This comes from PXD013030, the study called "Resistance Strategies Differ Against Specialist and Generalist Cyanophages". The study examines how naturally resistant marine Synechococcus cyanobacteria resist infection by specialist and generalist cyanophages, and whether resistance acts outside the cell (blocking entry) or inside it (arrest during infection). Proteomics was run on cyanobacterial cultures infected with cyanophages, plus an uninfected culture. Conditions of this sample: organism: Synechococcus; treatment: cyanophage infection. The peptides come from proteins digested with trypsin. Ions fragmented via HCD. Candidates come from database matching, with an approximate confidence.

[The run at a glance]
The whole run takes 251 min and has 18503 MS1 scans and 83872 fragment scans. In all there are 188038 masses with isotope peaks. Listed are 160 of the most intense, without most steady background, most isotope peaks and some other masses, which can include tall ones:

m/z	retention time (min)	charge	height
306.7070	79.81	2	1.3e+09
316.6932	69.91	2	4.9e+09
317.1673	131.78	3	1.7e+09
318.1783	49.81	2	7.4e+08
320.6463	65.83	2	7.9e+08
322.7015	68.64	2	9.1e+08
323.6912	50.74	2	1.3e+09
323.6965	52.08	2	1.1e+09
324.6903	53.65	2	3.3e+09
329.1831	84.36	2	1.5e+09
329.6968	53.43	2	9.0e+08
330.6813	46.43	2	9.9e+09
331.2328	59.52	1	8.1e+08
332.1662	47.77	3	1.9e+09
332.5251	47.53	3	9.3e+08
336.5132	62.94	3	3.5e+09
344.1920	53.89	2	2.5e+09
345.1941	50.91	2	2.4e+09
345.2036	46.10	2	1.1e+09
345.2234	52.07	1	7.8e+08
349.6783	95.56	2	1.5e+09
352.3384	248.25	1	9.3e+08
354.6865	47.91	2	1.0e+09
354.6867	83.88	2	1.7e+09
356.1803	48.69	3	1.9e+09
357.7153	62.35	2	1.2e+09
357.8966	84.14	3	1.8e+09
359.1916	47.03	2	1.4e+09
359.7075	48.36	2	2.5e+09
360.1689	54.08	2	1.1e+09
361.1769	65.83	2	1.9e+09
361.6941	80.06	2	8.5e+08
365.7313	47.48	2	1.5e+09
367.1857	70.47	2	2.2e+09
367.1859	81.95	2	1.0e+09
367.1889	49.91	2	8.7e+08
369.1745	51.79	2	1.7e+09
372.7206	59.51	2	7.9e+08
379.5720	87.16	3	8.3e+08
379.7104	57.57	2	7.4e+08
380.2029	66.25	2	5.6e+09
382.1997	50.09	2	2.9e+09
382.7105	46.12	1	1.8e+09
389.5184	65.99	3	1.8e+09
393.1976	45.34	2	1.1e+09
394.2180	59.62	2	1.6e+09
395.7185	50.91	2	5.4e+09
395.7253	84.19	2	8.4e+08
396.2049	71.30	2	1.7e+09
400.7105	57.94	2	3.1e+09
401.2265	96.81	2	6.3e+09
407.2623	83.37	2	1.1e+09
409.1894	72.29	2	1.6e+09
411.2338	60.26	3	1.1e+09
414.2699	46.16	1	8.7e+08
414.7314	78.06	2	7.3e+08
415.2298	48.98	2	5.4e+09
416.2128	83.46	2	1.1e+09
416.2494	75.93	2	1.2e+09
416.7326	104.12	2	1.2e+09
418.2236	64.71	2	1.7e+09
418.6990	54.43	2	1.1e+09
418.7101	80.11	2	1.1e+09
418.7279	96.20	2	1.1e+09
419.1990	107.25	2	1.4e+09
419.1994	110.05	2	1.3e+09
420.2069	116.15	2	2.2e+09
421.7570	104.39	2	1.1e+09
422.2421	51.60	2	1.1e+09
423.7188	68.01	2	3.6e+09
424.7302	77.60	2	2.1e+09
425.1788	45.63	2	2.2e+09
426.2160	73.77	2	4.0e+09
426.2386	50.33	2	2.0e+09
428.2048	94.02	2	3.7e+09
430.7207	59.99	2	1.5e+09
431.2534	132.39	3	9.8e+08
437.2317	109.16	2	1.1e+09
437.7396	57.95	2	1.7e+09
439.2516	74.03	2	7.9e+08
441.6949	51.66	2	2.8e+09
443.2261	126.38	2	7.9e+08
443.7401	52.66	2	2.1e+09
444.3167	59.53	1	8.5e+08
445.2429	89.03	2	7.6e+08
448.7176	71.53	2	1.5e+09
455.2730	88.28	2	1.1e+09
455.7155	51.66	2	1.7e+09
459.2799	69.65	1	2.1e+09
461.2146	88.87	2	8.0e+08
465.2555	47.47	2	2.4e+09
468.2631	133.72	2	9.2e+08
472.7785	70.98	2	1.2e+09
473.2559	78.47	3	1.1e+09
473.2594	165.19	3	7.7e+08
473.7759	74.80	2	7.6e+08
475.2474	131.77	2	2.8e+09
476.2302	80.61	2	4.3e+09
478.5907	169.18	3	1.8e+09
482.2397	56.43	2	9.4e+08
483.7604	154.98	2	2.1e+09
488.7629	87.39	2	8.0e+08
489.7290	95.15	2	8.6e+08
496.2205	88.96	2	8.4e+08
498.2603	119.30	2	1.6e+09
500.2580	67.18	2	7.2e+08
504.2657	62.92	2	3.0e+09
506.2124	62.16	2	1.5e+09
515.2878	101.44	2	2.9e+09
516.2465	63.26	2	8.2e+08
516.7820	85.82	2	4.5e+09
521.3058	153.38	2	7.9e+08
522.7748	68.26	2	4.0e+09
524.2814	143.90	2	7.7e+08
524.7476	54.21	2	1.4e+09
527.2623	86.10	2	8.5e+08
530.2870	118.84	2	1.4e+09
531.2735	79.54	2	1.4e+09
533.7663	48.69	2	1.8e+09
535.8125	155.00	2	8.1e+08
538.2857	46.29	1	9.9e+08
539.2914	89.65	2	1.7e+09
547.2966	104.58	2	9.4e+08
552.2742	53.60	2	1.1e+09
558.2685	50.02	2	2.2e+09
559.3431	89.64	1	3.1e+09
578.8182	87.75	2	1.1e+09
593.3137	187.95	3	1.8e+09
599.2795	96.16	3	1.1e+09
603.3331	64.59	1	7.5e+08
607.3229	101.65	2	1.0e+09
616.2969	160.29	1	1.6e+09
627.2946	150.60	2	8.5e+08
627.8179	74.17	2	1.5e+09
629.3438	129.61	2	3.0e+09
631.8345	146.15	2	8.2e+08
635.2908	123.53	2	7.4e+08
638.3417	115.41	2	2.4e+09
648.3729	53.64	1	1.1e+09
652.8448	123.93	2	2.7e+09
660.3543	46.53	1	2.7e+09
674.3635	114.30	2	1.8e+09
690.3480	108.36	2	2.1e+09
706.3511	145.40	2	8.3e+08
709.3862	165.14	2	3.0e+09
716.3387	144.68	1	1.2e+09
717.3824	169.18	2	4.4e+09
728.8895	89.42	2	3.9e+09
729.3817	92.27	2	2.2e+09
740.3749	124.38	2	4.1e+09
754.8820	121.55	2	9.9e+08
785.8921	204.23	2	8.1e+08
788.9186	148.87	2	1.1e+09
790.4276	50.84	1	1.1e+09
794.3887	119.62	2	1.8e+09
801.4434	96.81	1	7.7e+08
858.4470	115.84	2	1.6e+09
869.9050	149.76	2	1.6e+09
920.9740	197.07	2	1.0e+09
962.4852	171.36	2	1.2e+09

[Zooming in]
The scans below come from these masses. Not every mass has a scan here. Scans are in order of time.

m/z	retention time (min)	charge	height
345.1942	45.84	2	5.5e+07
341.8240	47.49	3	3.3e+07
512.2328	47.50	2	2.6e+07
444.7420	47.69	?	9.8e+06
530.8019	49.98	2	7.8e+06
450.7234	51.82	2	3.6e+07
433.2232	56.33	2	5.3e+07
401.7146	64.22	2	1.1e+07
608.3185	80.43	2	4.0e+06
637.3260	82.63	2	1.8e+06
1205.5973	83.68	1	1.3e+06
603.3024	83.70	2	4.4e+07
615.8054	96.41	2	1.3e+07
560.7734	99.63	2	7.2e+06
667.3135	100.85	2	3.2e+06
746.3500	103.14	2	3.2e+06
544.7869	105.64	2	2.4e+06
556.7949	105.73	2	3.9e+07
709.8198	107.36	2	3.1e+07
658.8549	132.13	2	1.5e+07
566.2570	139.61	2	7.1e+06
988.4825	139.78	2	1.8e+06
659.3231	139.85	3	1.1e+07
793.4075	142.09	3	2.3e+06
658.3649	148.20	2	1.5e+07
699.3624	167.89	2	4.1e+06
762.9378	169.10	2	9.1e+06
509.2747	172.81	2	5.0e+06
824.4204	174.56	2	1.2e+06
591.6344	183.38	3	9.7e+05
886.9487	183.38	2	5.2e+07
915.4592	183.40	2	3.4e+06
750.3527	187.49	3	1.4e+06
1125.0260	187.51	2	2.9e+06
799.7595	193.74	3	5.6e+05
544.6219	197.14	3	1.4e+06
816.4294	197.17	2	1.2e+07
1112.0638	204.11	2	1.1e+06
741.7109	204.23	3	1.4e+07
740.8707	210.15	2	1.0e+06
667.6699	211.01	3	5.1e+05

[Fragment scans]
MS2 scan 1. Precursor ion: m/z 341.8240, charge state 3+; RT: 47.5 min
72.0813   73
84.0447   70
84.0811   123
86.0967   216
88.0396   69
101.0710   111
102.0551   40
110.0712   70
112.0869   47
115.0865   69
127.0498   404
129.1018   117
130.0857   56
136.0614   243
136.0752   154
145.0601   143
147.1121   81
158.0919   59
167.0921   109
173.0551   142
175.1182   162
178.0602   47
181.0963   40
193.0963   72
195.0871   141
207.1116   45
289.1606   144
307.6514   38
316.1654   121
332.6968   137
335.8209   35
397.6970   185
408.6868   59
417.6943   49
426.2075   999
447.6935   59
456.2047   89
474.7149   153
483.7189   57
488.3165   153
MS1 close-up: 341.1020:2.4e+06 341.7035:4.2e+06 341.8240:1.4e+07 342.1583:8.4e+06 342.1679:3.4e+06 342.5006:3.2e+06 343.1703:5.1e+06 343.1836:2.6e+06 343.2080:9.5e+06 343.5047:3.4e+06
Fragment assignments: {"426.2075": "y8++", "397.6970": "y7++", "175.1182": "y1", "136.0752": "imm. Y", "474.7149": "y9-H2O++", "289.1606": "y3", "145.0601": "a2", "173.0551": "b2", "316.1654": "y6++", "84.0447": "imm. E-H2O", "88.0396": "imm. D", "158.0919": "y1-NH3", "483.7189": "y9++", "417.6943": "y8-NH3++", "112.0869": "imm. R-NH3", "102.0551": "imm. E", "307.6514": "y6-NH3++", "335.8209": "precursor-H2O+++"}
Peptide matches:
  GDGYRGEGGR (0.99)

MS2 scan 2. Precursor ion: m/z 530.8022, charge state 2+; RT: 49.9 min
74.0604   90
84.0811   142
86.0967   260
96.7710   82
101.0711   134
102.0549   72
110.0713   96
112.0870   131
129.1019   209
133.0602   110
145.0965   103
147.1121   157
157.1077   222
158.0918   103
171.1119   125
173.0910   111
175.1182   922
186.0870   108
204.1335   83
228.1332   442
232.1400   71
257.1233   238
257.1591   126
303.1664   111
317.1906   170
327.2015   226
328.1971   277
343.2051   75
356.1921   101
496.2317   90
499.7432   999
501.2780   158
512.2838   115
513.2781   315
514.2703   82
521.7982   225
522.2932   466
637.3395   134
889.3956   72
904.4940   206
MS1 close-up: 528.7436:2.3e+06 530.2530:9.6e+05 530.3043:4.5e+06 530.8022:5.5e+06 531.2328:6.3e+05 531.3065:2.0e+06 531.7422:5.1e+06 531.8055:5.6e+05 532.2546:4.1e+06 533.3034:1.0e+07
Fragment assignments: {"175.1182": "y1", "522.2932": "precursor-NH3++", "521.7982": "precursor-H2O++", "157.1077": "y1-H2O", "904.4940": "y8", "112.0870": "imm. R-NH3", "158.0918": "y1-NH3", "110.0713": "imm. H", "102.0549": "imm. E"}
Peptide matches:
  RPVVPAHER (0.90)

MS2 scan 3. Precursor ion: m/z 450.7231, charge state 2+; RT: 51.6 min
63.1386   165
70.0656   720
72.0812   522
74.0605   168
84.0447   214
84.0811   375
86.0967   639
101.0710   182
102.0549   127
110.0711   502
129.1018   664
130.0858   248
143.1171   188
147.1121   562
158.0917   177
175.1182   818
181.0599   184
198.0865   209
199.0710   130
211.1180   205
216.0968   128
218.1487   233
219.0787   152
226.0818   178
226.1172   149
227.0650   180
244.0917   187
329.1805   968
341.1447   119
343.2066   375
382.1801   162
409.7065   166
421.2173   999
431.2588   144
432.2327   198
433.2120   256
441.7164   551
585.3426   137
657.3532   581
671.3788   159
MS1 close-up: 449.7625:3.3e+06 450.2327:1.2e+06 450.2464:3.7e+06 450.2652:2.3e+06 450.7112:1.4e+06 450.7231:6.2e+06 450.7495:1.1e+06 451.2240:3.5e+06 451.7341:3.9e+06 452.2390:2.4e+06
Fragment assignments: {"329.1805": "y6++", "70.0656": "imm. P", "129.1018": "y1-H2O", "657.3532": "y6", "147.1121": "y1", "441.7164": "precursor-H2O++", "72.0812": "imm. V", "84.0811": "imm. K-NH3", "130.0858": "y1-NH3", "218.1487": "y2", "84.0447": "imm. E-H2O", "244.0917": "b2", "101.0710": "a1", "227.0650": "b2-NH3", "226.0818": "b2-H2O", "431.2588": "y4", "216.0968": "a2", "102.0549": "imm. E", "341.1447": "b3"}
Peptide matches:
  QDPENVAK (0.99)

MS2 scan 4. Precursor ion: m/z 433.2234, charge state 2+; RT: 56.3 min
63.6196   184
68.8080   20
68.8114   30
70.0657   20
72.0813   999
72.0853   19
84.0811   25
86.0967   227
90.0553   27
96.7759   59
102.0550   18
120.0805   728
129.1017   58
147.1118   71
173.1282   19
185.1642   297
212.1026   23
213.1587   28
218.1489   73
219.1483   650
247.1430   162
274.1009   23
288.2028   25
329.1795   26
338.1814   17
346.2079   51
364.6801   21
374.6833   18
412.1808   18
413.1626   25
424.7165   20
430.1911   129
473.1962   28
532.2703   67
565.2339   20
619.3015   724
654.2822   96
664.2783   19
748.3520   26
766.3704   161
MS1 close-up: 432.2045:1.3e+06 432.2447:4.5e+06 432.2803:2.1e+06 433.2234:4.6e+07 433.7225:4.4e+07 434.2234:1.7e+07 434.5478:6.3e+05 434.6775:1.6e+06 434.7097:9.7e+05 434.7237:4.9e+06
Fragment assignments: {"72.0813": "imm. V", "120.0805": "imm. F", "619.3015": "y6", "219.1483": "a2", "247.1430": "b2", "766.3704": "y7", "218.1489": "y2", "147.1118": "y1", "532.2703": "y5", "129.1017": "y1-H2O", "346.2079": "y3", "748.3520": "y7-H2O", "329.1795": "y3-NH3", "84.0811": "imm. K-NH3", "274.1009": "internal-SGE", "374.6833": "y7-H2O++", "102.0550": "imm. E"}
Peptide matches:
  VFSGEQAK (0.99)

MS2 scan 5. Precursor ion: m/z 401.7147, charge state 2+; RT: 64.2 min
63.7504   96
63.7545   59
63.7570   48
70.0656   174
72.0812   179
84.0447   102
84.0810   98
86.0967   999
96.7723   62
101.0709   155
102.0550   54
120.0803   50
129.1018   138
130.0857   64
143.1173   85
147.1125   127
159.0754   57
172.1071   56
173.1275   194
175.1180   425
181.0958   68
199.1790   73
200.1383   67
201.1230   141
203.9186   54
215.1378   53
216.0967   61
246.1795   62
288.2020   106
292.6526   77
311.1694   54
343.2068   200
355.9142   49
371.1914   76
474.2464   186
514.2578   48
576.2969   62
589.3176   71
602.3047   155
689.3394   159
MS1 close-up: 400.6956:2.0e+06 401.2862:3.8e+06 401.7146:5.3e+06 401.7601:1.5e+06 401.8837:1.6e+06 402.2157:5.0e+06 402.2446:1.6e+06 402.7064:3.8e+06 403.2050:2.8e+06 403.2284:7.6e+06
Fragment assignments: {"86.0967": "imm. L/I", "175.1180": "y1", "343.2068": "y3", "173.1275": "a2", "474.2464": "y4", "70.0656": "imm. P", "689.3394": "y6", "101.0709": "imm. Q", "602.3047": "y5", "201.1230": "b2", "84.0447": "imm. Q-NH3", "216.0967": "internal-SQ", "311.1694": "b3-H2O"}
Peptide matches:
  LSQMPAR (0.99)

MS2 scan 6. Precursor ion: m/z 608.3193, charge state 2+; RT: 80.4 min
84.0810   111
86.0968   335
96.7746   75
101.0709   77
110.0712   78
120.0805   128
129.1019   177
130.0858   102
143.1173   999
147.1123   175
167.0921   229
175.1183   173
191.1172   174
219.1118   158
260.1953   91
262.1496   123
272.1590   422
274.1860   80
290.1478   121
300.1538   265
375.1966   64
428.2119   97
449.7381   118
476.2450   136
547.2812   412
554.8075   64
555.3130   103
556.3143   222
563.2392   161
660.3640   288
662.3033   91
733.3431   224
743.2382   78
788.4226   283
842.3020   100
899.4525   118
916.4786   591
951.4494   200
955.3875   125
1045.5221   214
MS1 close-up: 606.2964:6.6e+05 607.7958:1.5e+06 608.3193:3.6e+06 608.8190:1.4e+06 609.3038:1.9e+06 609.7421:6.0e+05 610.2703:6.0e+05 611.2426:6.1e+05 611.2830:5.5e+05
Fragment assignments: {"143.1173": "a1", "916.4786": "y8", "272.1590": "a2", "547.2812": "y5", "86.0968": "imm. L/I", "660.3640": "y6", "788.4226": "y7", "300.1538": "b2", "1045.5221": "y9", "175.1183": "y1", "476.2450": "y4", "449.7381": "y8-H2O++", "899.4525": "y8-NH3", "428.2119": "b3", "101.0709": "imm. Q", "375.1966": "y3"}
Peptide matches:
  [Carbamidomethyl]-LEQQIATAER (0.80)
  something else (0.20)

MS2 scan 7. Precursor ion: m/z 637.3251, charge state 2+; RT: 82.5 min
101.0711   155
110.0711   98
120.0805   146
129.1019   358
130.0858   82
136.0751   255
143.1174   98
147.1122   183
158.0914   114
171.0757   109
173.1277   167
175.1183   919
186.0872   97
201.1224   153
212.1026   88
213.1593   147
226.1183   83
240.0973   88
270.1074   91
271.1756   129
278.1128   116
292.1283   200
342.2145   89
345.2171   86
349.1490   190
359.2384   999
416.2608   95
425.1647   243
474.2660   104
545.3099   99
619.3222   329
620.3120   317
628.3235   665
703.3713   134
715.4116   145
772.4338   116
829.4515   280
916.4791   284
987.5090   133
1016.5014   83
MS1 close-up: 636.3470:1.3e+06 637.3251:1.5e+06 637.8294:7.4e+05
Fragment assignments: {"359.2384": "y3", "175.1183": "y1", "628.3235": "precursor-H2O++", "916.4791": "y10", "829.4515": "y9", "101.0711": "a1", "715.4116": "y7", "987.5090": "y11", "772.4338": "y8", "158.0914": "a2", "545.3099": "y5", "186.0872": "b2", "416.2608": "y4", "270.1074": "b3-NH3", "342.2145": "y3-NH3"}
Peptide matches:
  QGTASGGAVEGIAR (0.99)

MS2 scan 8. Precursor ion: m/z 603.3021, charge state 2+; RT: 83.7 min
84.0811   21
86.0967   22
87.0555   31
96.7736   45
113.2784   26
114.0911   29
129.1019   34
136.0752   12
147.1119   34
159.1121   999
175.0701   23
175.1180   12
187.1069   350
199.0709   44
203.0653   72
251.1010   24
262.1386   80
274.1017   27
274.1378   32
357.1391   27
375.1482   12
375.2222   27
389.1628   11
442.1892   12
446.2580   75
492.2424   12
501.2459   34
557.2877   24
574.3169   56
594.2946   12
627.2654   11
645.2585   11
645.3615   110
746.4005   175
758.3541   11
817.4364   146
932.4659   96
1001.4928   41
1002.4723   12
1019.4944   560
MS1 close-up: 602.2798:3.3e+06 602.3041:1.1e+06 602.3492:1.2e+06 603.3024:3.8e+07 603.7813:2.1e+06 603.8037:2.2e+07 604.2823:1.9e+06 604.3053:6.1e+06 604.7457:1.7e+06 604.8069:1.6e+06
Fragment assignments: {"159.1121": "a2", "1019.4944": "y10", "187.1069": "b2", "746.4005": "y7", "817.4364": "y8", "932.4659": "y9", "262.1386": "y2", "446.2580": "y4", "203.0653": "internal-SD", "574.3169": "y5", "1001.4928": "y10-H2O", "501.2459": "y10-H2O++", "147.1119": "y1", "129.1019": "y1-H2O", "274.1378": "b3", "375.2222": "y3", "274.1017": "internal-SDA", "557.2877": "y5-NH3", "175.0701": "internal-SD-CO", "86.0967": "imm. L/I", "84.0811": "imm. K-NH3", "1002.4723": "y10-NH3", "375.1482": "internal-SDAT", "442.1892": "b5-H2O", "594.2946": "precursor-H2O++", "389.1628": "b4"}
Peptide matches:
  SVSDATAQAIDK (0.99)

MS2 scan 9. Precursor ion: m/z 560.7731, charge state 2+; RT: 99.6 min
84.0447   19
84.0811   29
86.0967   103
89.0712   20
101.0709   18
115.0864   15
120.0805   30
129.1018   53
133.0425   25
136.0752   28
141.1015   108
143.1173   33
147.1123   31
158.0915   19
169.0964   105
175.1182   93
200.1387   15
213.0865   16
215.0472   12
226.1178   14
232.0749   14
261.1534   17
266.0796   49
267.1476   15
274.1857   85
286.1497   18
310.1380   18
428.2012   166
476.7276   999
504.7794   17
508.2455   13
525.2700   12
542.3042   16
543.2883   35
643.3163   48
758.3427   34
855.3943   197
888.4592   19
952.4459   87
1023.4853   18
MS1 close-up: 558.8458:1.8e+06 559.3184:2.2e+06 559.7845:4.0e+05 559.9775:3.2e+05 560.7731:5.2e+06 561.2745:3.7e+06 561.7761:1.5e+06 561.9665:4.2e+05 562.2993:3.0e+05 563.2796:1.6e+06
Fragment assignments: {"476.7276": "y8++", "855.3943": "y7", "428.2012": "y7++", "141.1015": "a2", "169.0964": "b2", "175.1182": "y1", "952.4459": "y8", "643.3163": "y5", "758.3427": "y6", "136.0752": "imm. Y", "158.0915": "y1-NH3", "310.1380": "internal-PPD", "1023.4853": "y9", "213.0865": "internal-PD"}
Peptide matches:
  PAPPDYYAAR (0.99)

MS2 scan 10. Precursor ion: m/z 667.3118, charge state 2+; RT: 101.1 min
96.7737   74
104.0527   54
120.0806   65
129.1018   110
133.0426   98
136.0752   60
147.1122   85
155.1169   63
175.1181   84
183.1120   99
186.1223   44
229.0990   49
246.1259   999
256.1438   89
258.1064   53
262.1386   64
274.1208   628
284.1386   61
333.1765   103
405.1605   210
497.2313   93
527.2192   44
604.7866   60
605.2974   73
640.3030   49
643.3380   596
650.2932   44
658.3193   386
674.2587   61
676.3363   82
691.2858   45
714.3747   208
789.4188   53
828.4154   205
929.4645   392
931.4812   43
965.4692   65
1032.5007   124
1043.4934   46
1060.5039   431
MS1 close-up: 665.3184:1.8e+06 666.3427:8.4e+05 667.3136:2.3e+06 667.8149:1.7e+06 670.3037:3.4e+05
Fragment assignments: {"246.1259": "a2", "274.1208": "b2", "643.3380": "y7", "1060.5039": "y11", "929.4645": "y10", "405.1605": "b3", "714.3747": "y8", "828.4154": "y9", "129.1018": "y1-H2O", "333.1765": "y3", "133.0426": "a1", "497.2313": "internal-PGGVAD", "147.1122": "y1", "262.1386": "y2", "674.2587": "b6-NH3", "104.0527": "imm. M", "691.2858": "b6"}
Peptide matches:
  C[Carbamidomethyl]LMTNAPGGVADK (0.99)

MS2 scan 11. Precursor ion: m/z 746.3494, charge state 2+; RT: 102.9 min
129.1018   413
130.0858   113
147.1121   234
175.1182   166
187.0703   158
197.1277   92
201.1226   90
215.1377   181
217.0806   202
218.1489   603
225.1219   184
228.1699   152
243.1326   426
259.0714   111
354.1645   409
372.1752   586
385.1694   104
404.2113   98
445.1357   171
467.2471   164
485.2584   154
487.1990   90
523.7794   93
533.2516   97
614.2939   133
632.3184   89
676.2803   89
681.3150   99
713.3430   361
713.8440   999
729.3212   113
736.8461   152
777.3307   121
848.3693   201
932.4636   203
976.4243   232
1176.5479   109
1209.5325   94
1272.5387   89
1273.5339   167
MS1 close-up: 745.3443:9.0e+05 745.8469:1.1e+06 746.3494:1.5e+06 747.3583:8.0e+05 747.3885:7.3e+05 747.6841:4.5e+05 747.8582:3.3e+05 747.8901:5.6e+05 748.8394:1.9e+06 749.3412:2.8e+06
Fragment assignments: {"976.4243": "y9", "217.0806": "b2", "848.3693": "y8", "175.1182": "y1", "777.3307": "y7", "1176.5479": "y11", "385.1694": "b4-H2O", "676.2803": "y6"}
Peptide matches:
  SEVSIQATAADEDR (0.90)

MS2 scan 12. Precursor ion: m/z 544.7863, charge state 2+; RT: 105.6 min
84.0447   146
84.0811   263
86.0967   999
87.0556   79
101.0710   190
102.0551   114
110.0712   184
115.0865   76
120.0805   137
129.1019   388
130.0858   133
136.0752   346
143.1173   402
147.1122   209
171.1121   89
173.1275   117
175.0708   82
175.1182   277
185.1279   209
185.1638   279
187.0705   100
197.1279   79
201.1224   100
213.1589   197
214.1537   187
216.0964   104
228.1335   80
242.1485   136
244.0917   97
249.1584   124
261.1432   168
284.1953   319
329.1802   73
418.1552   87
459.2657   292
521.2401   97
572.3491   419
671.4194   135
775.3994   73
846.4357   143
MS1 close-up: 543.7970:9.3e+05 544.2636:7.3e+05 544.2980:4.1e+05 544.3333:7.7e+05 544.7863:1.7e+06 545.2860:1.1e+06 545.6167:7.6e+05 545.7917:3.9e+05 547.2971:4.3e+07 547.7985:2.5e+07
Fragment assignments: {"86.0967": "imm. L/I", "572.3491": "y5", "284.1953": "internal-LGL", "459.2657": "y4", "175.1182": "y1", "101.0710": "imm. Q", "84.0447": "imm. Q-NH3", "671.4194": "y6", "418.1552": "b4", "175.0708": "b2", "87.0556": "imm. N"}
Peptide matches:
  SSDQVLGLNR (0.99)

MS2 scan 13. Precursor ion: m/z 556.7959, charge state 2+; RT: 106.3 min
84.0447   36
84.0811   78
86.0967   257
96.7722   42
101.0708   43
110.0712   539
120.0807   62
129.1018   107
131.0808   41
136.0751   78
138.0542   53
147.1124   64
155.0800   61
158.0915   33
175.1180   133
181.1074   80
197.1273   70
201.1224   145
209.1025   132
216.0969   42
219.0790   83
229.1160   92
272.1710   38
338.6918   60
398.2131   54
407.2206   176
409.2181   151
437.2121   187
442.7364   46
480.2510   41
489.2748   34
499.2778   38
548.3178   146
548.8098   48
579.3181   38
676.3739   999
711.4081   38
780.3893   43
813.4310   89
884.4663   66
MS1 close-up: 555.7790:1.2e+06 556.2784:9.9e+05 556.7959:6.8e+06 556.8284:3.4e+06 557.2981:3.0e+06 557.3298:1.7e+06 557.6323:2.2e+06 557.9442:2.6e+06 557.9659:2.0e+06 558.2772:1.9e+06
Fragment assignments: {"676.3739": "y6", "110.0712": "imm. H", "86.0967": "imm. L/I", "437.2121": "b4", "407.2206": "y7++", "409.2181": "a4", "201.1224": "a2", "175.1180": "y1", "209.1025": "internal-AH", "229.1160": "b2", "813.4310": "y7", "181.1074": "internal-AH-CO", "197.1273": "internal-PV", "884.4663": "y8", "120.0807": "imm. F", "338.6918": "y6++", "398.2131": "y7-H2O++", "442.7364": "y8++", "780.3893": "b7", "480.2510": "y4", "579.3181": "y5", "499.2778": "y9++", "158.0915": "y1-NH3"}
Peptide matches:
  DIAHPVFTGR (0.99)

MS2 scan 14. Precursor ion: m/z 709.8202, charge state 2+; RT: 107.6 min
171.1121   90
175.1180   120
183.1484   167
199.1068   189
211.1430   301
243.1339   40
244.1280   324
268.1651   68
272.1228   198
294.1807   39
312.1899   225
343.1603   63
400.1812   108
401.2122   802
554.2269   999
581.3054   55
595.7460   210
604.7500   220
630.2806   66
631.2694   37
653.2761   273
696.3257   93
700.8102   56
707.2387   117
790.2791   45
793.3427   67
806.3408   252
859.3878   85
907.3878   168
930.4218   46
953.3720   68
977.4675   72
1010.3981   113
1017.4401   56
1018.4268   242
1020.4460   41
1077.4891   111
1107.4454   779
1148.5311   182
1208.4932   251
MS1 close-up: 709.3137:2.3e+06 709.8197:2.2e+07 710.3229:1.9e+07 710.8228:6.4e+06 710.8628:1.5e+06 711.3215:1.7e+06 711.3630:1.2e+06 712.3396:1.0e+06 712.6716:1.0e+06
Fragment assignments: {"554.2269": "y9++", "401.2122": "y3", "1107.4454": "y9", "211.1430": "b2", "653.2761": "y11++", "1208.4932": "y10", "1018.4268": "b9", "312.1899": "b3", "604.7500": "y10++", "595.7460": "y10-H2O++", "199.1068": "internal-PT", "183.1484": "a2", "175.1180": "y1", "707.2387": "internal-PGC[Carbamidomethyl]YND", "1010.3981": "y8", "171.1121": "internal-PT-CO", "953.3720": "y7", "793.3427": "y6", "630.2806": "y5", "700.8102": "precursor-H2O++", "294.1807": "b3-H2O"}
Peptide matches:
  LPTPGC[Carbamidomethyl]YNDPER (0.99)

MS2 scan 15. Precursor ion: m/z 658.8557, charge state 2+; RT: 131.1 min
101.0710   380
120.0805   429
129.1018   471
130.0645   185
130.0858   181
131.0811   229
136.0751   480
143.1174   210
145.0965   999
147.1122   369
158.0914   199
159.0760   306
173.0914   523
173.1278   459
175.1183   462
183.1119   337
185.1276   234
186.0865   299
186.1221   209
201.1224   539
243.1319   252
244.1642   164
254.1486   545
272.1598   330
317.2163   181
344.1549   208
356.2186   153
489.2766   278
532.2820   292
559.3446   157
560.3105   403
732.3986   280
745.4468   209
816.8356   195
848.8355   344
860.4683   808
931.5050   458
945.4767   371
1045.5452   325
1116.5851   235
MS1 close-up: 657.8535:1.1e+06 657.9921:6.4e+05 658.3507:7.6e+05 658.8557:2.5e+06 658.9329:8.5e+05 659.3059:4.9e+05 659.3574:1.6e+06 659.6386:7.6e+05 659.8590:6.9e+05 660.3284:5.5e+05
Fragment assignments: {"860.4683": "y8", "254.1486": "b3-H2O", "201.1224": "b2", "129.1018": "y1-H2O", "173.1278": "a2", "931.5050": "y9", "147.1122": "y1", "183.1119": "b2-H2O", "272.1598": "b3", "1045.5452": "y10", "1116.5851": "y11", "745.4468": "y7", "344.1549": "internal-SANA", "317.2163": "y3", "130.0858": "y1-NH3", "244.1642": "a3", "559.3446": "y5"}
Peptide matches:
  LSANAN[Deamidated]SVLEAVK (0.99)

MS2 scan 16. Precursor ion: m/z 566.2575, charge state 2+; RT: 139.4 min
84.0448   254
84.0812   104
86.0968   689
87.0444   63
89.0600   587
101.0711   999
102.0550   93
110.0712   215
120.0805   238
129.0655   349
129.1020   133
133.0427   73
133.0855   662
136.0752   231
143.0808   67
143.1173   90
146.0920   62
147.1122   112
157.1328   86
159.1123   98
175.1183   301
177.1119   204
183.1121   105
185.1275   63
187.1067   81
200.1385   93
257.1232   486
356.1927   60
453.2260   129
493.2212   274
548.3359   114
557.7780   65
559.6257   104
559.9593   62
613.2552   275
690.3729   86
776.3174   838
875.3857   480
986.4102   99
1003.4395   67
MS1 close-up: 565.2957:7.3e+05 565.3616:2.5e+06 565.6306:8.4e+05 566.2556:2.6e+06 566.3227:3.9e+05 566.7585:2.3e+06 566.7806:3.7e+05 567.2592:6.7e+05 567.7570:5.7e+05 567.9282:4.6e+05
Fragment assignments: {"101.0711": "a2", "776.3174": "y5", "257.1232": "b3", "875.3857": "y6", "129.0655": "b2", "175.1183": "y1", "613.2552": "y4", "84.0448": "imm. Q-NH3", "120.0805": "imm. F", "136.0752": "imm. Y", "453.2260": "y3", "986.4102": "y7-NH3", "133.0427": "imm. C(cam)", "1003.4395": "y7", "356.1927": "b4"}
Peptide matches:
  GAQVYC[Carbamidomethyl]FMR (0.99)

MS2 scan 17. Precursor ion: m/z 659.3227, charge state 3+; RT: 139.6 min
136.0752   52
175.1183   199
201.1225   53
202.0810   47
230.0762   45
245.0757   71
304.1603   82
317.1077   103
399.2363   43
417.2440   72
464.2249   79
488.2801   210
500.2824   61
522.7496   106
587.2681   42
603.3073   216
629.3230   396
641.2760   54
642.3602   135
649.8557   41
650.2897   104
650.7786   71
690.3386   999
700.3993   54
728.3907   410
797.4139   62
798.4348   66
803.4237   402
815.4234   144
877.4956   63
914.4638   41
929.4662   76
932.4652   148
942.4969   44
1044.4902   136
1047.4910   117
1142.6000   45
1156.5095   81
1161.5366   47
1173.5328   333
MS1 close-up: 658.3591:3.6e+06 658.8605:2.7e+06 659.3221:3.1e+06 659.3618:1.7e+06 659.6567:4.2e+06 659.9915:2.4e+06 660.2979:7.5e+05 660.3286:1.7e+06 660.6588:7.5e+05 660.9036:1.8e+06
Fragment assignments: {"690.3386": "y6", "728.3907": "b6", "803.4237": "y7", "629.3230": "b5", "1173.5328": "b10", "603.3073": "y5", "488.2801": "y4", "175.1183": "y1", "932.4652": "y8", "815.4234": "b7", "1044.4902": "b9", "1047.4910": "y9", "522.7496": "b9++", "317.1077": "internal-SND", "304.1603": "y2", "1156.5095": "b10-NH3", "929.4662": "b8", "417.2440": "y3", "245.0757": "internal-DE", "797.4139": "b7-H2O", "500.2824": "b4", "700.3993": "a6", "201.1225": "internal-IS", "202.0810": "internal-SN", "1161.5366": "y10", "230.0762": "internal-ND", "399.2363": "b3", "587.2681": "b10++"}
Peptide matches:
  RELTEVSNDEISDAIER (0.99)

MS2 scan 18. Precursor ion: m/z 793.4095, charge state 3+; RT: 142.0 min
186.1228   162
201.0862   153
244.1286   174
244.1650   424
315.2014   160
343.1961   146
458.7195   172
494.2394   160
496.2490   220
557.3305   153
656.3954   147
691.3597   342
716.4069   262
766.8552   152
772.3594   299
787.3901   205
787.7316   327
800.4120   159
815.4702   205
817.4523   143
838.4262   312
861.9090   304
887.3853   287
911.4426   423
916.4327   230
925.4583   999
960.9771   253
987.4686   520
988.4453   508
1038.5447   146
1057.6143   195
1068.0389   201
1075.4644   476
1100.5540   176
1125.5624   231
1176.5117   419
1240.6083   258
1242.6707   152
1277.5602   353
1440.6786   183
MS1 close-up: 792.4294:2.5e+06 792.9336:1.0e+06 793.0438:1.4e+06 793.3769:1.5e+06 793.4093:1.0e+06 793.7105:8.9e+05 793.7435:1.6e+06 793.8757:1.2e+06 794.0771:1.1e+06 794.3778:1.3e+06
Fragment assignments: {"925.4583": "b9-H2O", "244.1650": "y2", "911.4426": "y16++", "787.7316": "precursor-NH3+++", "861.9090": "y15++", "960.9771": "y17++", "1125.5624": "y20++", "244.1286": "b2", "315.2014": "y3", "800.4120": "y7", "201.0862": "internal-EA", "557.3305": "b5", "656.3954": "b6"}
Peptide matches:
  KDTLVVGDDTFTTK[Carbamidomethyl]NLEEAPK (0.30)
  something else (0.70)

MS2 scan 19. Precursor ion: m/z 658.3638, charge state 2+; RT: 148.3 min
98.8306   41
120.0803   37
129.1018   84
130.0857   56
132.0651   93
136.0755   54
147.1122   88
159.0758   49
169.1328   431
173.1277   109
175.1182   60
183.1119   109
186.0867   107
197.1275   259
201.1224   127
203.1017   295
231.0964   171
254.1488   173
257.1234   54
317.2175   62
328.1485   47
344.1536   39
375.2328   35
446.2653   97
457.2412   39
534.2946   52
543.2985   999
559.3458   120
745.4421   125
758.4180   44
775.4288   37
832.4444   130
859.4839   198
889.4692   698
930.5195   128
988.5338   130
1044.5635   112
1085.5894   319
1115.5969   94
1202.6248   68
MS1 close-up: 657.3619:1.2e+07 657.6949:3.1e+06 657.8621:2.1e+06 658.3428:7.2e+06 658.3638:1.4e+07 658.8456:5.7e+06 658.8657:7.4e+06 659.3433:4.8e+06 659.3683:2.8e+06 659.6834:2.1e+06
Against scan 15, this peptide measures about 0.98 Da lighter. Shared peaks include that scan's b2, y1, y3, y5 and y7. Shifted by that mass: that scan's y8 to 859.4839, y9 to 930.5195, y10 to 1044.5635, y11 to 1115.5969.
Fragment assignments: {"859.4839": "y8", "254.1488": "b3-H2O", "930.5195": "y9", "201.1224": "b2", "745.4421": "y7", "559.3458": "y5", "1044.5635": "y10", "173.1277": "a2", "183.1119": "b2-H2O", "446.2653": "y4", "1115.5969": "y11", "147.1122": "y1", "129.1018": "y1-H2O", "1202.6248": "y12", "317.2175": "y3", "130.0857": "y1-NH3", "257.1234": "internal-ANA", "344.1536": "internal-SANA", "457.2412": "b5"}
Peptide matches:
  LSANANSVLEAVK (0.99)

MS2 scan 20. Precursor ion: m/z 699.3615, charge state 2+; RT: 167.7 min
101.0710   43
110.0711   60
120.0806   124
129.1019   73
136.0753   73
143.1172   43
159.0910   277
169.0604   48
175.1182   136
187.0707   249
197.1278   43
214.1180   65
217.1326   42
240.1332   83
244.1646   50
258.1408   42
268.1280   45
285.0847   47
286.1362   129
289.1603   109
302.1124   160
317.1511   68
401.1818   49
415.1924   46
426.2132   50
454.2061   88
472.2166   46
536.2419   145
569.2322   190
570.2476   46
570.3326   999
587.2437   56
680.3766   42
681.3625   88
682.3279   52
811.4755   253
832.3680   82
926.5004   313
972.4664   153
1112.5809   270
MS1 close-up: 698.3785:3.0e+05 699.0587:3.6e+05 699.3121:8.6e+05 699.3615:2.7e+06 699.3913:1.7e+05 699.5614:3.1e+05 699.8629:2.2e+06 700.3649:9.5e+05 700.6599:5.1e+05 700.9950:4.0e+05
Fragment assignments: {"570.3326": "y5", "926.5004": "y8", "159.0910": "imm. W", "1112.5809": "y9", "811.4755": "y7", "187.0707": "b2", "569.2322": "b5-H2O", "302.1124": "internal-WD", "175.1182": "y1", "286.1362": "b3", "289.1603": "y2", "681.3625": "y6-NH3", "454.2061": "b4-H2O", "587.2437": "b5", "401.1818": "internal-VWD", "169.0604": "b2-H2O", "472.2166": "b4", "415.1924": "internal-WDL", "268.1280": "b3-H2O", "101.0710": "imm. Q", "258.1408": "a3"}
Peptide matches:
  EGVWDLQPAINR (0.99)

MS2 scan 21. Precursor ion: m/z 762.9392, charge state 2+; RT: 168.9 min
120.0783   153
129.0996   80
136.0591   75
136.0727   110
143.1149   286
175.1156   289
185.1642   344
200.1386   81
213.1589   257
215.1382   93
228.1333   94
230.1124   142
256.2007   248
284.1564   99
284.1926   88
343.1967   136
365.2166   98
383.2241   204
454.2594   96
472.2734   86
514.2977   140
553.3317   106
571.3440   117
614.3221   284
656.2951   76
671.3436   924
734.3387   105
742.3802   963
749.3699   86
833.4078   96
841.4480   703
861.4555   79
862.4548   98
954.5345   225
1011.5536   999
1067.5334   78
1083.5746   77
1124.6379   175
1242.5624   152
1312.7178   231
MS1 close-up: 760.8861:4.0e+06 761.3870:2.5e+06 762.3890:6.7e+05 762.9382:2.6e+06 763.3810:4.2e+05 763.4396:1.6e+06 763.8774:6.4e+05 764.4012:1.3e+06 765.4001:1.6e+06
Fragment assignments: {"1011.5536": "y11", "742.3802": "y8", "671.3436": "y7", "841.4480": "y9", "185.1642": "a2", "175.1156": "y1", "614.3221": "y6", "213.1589": "b2", "1312.7178": "y14", "954.5345": "y10", "383.2241": "b4-H2O", "1124.6379": "y12", "571.3440": "b6", "553.3317": "b6-H2O", "228.1333": "internal-VAG", "215.1382": "internal-TL"}
Peptide matches:
  LVSTLGLVAGPGGIDR (0.99)

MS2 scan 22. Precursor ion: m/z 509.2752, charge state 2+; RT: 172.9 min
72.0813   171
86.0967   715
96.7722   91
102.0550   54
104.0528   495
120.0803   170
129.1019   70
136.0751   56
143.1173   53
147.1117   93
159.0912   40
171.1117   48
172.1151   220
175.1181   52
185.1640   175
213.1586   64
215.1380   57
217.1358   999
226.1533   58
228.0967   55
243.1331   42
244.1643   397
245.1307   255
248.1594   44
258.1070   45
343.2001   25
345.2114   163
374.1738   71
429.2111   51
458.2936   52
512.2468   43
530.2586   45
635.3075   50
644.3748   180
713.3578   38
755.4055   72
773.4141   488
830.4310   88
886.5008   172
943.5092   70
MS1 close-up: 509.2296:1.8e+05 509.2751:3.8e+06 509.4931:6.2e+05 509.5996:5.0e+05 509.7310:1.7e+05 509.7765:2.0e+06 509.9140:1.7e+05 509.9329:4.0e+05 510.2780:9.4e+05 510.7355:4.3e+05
Fragment assignments: {"217.1358": "a2", "86.0967": "imm. L/I", "104.0528": "imm. M", "773.4141": "y6", "244.1643": "y2", "245.1307": "b2", "644.3748": "y5", "886.5008": "y7", "345.2114": "y3", "147.1117": "y1", "755.4055": "y6-H2O", "374.1738": "b3", "129.1019": "y1-H2O", "226.1533": "y2-H2O", "215.1380": "internal-LT", "102.0550": "imm. E", "458.2936": "y4", "429.2111": "internal-LEW", "530.2586": "internal-EWLT", "243.1331": "internal-LE", "159.0912": "imm. W"}
Peptide matches:
  MLEWLTPK (0.99)

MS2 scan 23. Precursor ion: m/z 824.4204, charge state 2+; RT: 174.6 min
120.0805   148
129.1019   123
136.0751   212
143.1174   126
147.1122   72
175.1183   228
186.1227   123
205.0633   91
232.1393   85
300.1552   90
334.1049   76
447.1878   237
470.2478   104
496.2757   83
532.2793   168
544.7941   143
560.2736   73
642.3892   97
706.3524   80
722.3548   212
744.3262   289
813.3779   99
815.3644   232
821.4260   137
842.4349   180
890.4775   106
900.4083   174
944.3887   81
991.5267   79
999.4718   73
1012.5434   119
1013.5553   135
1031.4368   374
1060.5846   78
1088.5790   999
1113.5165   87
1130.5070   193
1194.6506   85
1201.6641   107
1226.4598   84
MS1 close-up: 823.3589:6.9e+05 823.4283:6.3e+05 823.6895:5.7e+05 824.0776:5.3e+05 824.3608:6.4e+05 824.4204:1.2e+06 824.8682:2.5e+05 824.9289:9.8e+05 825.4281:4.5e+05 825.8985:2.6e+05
Fragment assignments: {"1088.5790": "y11", "447.1878": "b4", "175.1183": "y1", "722.3548": "y7", "532.2793": "a5", "120.0805": "imm. F", "544.7941": "y11++", "821.4260": "y8", "1201.6641": "y12", "205.0633": "internal-GM[Oxidation]", "300.1552": "b3", "232.1393": "y2", "496.2757": "b5-CH4SO", "991.5267": "y10", "334.1049": "internal-EGM[Oxidation]", "560.2736": "b5"}
Peptide matches:
  LEGM[Oxidation]LPGLVGQSFAGR (0.90)
Apparently also in the isolation window: LRNESELPIAAYNVSGEYSMVK [z=3] - y1 147.1122, y7 813.3779, b7 842.4349, y8 900.4083, y9 999.4718, y10 1113.5165, b11 1194.6506

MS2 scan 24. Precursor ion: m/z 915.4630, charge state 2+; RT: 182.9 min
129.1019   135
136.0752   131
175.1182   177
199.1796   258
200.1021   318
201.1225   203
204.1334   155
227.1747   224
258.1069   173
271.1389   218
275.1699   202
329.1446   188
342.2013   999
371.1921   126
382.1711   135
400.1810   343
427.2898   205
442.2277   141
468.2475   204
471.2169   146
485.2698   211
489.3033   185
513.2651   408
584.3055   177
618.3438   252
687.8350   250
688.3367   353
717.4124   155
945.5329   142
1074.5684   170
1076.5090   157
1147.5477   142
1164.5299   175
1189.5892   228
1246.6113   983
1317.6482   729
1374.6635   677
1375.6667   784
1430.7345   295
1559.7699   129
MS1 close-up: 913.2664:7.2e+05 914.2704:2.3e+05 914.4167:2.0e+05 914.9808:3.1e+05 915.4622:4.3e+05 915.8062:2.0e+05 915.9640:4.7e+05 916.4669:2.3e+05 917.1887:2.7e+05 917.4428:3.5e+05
Fragment assignments: no assignments
Peptide matches: no reliable match

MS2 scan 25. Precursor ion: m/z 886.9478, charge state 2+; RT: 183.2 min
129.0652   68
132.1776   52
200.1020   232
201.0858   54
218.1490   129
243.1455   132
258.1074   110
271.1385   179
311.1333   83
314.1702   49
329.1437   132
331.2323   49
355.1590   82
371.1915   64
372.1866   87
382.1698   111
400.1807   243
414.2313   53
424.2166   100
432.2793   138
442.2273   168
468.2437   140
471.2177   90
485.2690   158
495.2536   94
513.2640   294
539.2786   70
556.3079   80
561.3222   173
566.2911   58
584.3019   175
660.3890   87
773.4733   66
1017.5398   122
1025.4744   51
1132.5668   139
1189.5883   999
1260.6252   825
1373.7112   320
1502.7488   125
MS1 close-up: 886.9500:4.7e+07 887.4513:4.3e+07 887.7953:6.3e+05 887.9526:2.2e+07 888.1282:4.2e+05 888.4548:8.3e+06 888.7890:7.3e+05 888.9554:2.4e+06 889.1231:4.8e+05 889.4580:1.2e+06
Fragment assignments: {"1189.5883": "y11", "1260.6252": "y12", "1373.7112": "y13", "513.2640": "b6", "400.1807": "b5", "200.1020": "b3", "271.1385": "b4", "584.3019": "b7", "561.3222": "y5", "485.2690": "a6", "1132.5668": "y10", "432.2793": "y4", "243.1455": "a4", "329.1437": "internal-AGAE", "218.1490": "y2", "1502.7488": "y14", "1017.5398": "y9", "382.1698": "b5-H2O", "258.1074": "internal-GAE", "495.2536": "b6-H2O", "372.1866": "a5", "660.3890": "y6", "556.3079": "a7", "129.0652": "internal-AG", "773.4733": "y7", "371.1915": "internal-GAEL", "566.2911": "b7-H2O", "201.0858": "internal-AE", "314.1702": "internal-AEL", "331.2323": "y3"}
Peptide matches:
  AAGAELAGDEDLVETIAK (0.99)

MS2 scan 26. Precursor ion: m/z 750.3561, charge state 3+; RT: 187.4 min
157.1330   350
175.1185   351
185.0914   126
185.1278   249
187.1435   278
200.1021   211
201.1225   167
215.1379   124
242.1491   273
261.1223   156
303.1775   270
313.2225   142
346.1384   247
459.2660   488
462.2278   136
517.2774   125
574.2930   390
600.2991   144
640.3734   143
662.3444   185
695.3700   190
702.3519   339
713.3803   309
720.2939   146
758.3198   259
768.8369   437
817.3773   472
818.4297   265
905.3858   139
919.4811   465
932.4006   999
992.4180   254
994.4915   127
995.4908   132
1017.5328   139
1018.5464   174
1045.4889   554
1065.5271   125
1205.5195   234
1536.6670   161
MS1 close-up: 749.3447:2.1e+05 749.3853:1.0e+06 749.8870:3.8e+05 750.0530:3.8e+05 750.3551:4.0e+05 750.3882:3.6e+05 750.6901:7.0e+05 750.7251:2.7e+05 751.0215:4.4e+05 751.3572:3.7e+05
Fragment assignments: {"932.4006": "y8", "1045.4889": "y9", "459.2660": "y4", "817.3773": "y7", "768.8369": "y13++", "574.2930": "y5", "175.1185": "y1", "157.1330": "a2", "702.3519": "y6", "713.3803": "b8", "242.1491": "b3", "303.1775": "y2", "185.1278": "b2", "1205.5195": "y10", "695.3700": "b8-H2O", "201.1225": "internal-SL", "1536.6670": "y13", "600.2991": "b7", "185.0914": "internal-PS"}
Peptide matches:
  AIGVGDSLPSFC[Carbamidomethyl]LDDQDGVQR (0.99)

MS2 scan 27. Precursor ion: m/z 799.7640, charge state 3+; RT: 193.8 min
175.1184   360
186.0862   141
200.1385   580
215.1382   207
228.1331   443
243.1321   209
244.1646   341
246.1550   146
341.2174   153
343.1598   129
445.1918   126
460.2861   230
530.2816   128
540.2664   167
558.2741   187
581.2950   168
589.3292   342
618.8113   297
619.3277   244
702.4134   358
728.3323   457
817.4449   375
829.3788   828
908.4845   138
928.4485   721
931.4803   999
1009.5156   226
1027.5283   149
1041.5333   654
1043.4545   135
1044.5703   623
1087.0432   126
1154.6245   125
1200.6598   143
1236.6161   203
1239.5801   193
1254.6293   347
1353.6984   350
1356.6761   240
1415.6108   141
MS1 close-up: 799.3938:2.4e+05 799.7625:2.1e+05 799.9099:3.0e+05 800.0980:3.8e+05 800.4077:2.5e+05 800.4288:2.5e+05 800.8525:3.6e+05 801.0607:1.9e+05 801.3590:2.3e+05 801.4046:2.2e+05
Fragment assignments: {"931.4803": "y8", "1044.5703": "y9", "200.1385": "a2", "228.1331": "b2", "817.4449": "y7", "175.1184": "y1", "702.4134": "y6", "1353.6984": "b13", "1254.6293": "b12", "589.3292": "y5", "618.8113": "b12-H2O++", "460.2861": "y4", "243.1321": "internal-LE", "215.1382": "internal-LT", "1236.6161": "b12-H2O", "341.2174": "b3", "1027.5283": "y9-NH3", "246.1550": "y2", "1200.6598": "y11", "908.4845": "b8", "343.1598": "internal-IND"}
Peptide matches:
  [Carbamidomethyl]-AVILTHSETSTGVINDLETIAR (0.30)
  something else (0.70)

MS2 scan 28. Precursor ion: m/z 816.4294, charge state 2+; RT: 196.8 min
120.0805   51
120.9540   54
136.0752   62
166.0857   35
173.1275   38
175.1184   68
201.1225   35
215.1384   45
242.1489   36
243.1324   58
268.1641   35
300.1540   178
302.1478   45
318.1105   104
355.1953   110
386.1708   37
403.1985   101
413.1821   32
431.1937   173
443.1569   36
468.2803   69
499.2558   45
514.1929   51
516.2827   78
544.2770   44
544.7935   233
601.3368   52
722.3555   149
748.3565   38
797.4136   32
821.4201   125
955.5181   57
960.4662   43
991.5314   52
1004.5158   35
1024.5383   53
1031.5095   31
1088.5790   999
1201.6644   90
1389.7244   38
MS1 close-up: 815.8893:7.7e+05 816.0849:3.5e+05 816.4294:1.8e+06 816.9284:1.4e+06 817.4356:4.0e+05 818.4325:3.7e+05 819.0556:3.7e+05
Relative to scan 23, the neutral mass is about 15.98 Da lighter. Shared peaks include scan 23's b3, y1, y7, y8, y10, y11, y11++ and y12.
Fragment assignments: {"1088.5790": "y11", "544.7935": "y11++", "300.1540": "b3", "431.1937": "b4", "722.3555": "y7", "821.4201": "y8", "318.1105": "internal-EGM", "403.1985": "a4", "1201.6644": "y12", "516.2827": "a5", "175.1184": "y1", "243.1324": "b2", "601.3368": "y12++", "991.5314": "y10", "120.0805": "imm. F", "215.1384": "a2", "544.2770": "b5", "1389.7244": "y14", "268.1641": "internal-LPG", "413.1821": "b4-H2O"}
Peptide matches:
  LEGMLPGLVGQSFAGR (0.99)

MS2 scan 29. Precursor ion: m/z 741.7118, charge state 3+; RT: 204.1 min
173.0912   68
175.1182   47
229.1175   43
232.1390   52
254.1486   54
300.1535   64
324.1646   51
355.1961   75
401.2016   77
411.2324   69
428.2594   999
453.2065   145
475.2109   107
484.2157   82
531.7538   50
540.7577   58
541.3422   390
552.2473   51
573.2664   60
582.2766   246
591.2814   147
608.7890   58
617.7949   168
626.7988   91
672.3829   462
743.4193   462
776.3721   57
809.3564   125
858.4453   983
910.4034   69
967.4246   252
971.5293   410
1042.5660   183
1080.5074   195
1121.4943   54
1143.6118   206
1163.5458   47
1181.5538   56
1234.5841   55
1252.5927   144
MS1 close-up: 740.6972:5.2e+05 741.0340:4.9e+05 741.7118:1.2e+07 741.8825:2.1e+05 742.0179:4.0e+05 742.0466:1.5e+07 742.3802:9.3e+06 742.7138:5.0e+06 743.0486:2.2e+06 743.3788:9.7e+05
Fragment assignments: {"428.2594": "y4", "858.4453": "y8", "743.4193": "y7", "672.3829": "y6", "971.5293": "y9", "541.3422": "y5", "967.4246": "b9", "582.2766": "b11-H2O++", "1143.6118": "y11", "1080.5074": "b10", "1042.5660": "y10", "617.7949": "b12-H2O++", "591.2814": "b11++", "453.2065": "b4", "1252.5927": "b12", "809.3564": "b7", "475.2109": "b9-H2O++", "626.7988": "b12++", "484.2157": "b9++", "401.2016": "internal-TAID", "411.2324": "y4-NH3", "910.4034": "b8", "173.0912": "internal-TA", "300.1535": "internal-AID", "540.7577": "b10++", "776.3721": "b15++", "1181.5538": "b11", "1234.5841": "b12-H2O", "254.1486": "internal-PVG", "232.1390": "y2", "324.1646": "b3", "531.7538": "b10-H2O++", "175.1182": "y1", "1163.5458": "b11-H2O", "229.1175": "internal-ID"}
Peptide matches:
  SVHEPMQTGITAIDAMIPVGR (0.99)

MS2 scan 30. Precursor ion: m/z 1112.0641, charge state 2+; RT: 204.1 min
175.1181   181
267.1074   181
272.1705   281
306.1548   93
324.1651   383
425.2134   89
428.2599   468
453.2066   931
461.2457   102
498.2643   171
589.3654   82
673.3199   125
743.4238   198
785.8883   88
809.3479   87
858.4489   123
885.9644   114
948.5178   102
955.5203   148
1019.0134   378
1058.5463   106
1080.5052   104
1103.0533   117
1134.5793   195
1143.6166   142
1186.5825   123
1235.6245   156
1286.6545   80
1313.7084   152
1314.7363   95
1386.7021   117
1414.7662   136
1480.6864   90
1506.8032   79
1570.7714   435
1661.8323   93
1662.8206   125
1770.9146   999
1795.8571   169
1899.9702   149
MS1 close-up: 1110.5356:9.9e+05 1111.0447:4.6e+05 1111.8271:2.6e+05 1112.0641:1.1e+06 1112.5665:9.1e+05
The same neutral mass as scan 29, at another charge and at about the same time. The peaks in common include that scan's b4, b7, b10, y1, y4, y7, y8 and y11.
Fragment assignments: {"1770.9146": "y17", "453.2066": "b4", "428.2599": "y4", "324.1651": "b3", "1019.0134": "y19++", "743.4238": "y7", "175.1181": "y1", "267.1074": "internal-HE", "1795.8571": "b17", "1313.7084": "y13", "1899.9702": "y18", "1143.6166": "y11", "1414.7662": "y14", "858.4489": "y8", "1103.0533": "precursor-H2O++", "885.9644": "y17++", "1080.5052": "b10", "306.1548": "b3-H2O", "1480.6864": "b14", "425.2134": "a4", "809.3479": "b7"}
Peptide matches:
  SVHEPMQTGITAIDAMIPVGR (0.99)

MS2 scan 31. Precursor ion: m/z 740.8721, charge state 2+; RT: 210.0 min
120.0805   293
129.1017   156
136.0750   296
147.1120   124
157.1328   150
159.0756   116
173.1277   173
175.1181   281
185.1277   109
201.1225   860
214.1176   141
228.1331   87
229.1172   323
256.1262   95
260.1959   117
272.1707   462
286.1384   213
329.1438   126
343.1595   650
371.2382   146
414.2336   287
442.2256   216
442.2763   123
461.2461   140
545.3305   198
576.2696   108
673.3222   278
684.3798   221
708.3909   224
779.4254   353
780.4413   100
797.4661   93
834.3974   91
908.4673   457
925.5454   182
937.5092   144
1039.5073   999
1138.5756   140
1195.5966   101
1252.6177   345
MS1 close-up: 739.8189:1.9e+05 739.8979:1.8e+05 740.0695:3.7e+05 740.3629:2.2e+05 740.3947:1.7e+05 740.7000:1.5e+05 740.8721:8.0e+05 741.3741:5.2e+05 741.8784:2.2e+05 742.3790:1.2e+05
Fragment assignments: {"1039.5073": "y9", "201.1225": "a2", "343.1595": "b4", "908.4673": "y8", "779.4254": "y7", "1252.6177": "y12", "229.1172": "b2", "136.0750": "imm. Y", "414.2336": "a5", "708.3909": "y6", "442.2256": "b5", "286.1384": "b3", "545.3305": "y5", "129.1017": "y1-H2O", "214.1176": "internal-GGV", "1138.5756": "y10", "147.1120": "y1", "260.1959": "y2", "1195.5966": "y11", "228.1331": "internal-LGG"}
Peptide matches:
  DLGGVMEAYGEVLK (0.99)

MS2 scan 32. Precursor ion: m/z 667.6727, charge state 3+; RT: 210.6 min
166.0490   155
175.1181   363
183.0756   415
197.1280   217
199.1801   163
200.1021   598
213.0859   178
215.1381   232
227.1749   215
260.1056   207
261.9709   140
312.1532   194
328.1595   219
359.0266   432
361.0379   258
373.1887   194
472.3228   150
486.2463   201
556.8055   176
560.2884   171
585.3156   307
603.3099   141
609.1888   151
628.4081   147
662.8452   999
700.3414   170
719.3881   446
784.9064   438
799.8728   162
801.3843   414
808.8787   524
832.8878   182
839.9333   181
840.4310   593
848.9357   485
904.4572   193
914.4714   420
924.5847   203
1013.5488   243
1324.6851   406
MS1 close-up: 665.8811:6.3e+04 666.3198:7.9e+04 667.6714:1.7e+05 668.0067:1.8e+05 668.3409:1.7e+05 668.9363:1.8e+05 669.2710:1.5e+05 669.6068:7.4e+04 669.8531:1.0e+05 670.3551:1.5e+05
Fragment assignments: no assignments
Peptide matches: unidentified

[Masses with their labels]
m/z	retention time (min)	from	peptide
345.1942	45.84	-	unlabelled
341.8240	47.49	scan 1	GDGYRGEGGR
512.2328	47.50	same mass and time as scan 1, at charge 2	GDGYRGEGGR
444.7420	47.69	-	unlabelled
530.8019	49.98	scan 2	RPVVPAHER
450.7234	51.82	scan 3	QDPENVAK
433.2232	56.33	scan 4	VFSGEQAK
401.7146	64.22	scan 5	LSQMPAR
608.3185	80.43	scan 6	[Carbamidomethyl]-LEQQIATAER (uncertain)
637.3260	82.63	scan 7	QGTASGGAVEGIAR
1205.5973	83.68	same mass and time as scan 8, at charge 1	SVSDATAQAIDK
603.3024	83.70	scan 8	SVSDATAQAIDK
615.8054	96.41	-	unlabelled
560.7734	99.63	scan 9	PAPPDYYAAR
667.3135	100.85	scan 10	C[Carbamidomethyl]LMTNAPGGVADK
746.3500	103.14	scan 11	SEVSIQATAADEDR
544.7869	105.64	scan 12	SSDQVLGLNR
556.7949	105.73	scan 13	DIAHPVFTGR
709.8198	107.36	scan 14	LPTPGC[Carbamidomethyl]YNDPER
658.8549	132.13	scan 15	LSANAN[Deamidated]SVLEAVK
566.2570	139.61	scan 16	GAQVYC[Carbamidomethyl]FMR
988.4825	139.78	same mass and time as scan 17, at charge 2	RELTEVSNDEISDAIER
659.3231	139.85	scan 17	RELTEVSNDEISDAIER
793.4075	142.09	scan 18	KDTLVVGDDTFTTK[Carbamidomethyl]NLEEAPK (only a guess)
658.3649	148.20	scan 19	LSANANSVLEAVK
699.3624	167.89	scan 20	EGVWDLQPAINR
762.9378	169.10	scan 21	LVSTLGLVAGPGGIDR
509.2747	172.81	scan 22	MLEWLTPK
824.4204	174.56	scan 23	LEGM[Oxidation]LPGLVGQSFAGR
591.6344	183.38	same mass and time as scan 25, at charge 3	AAGAELAGDEDLVETIAK
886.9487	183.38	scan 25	AAGAELAGDEDLVETIAK
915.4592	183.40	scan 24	unlabelled
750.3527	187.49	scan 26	AIGVGDSLPSFC[Carbamidomethyl]LDDQDGVQR
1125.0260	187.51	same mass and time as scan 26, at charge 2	AIGVGDSLPSFC[Carbamidomethyl]LDDQDGVQR
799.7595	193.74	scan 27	[Carbamidomethyl]-AVILTHSETSTGVINDLETIAR (only a guess)
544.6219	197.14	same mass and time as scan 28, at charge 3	LEGMLPGLVGQSFAGR
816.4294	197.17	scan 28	LEGMLPGLVGQSFAGR
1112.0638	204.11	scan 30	SVHEPMQTGITAIDAMIPVGR
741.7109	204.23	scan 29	SVHEPMQTGITAIDAMIPVGR
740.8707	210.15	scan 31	DLGGVMEAYGEVLK
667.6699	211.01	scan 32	unlabelled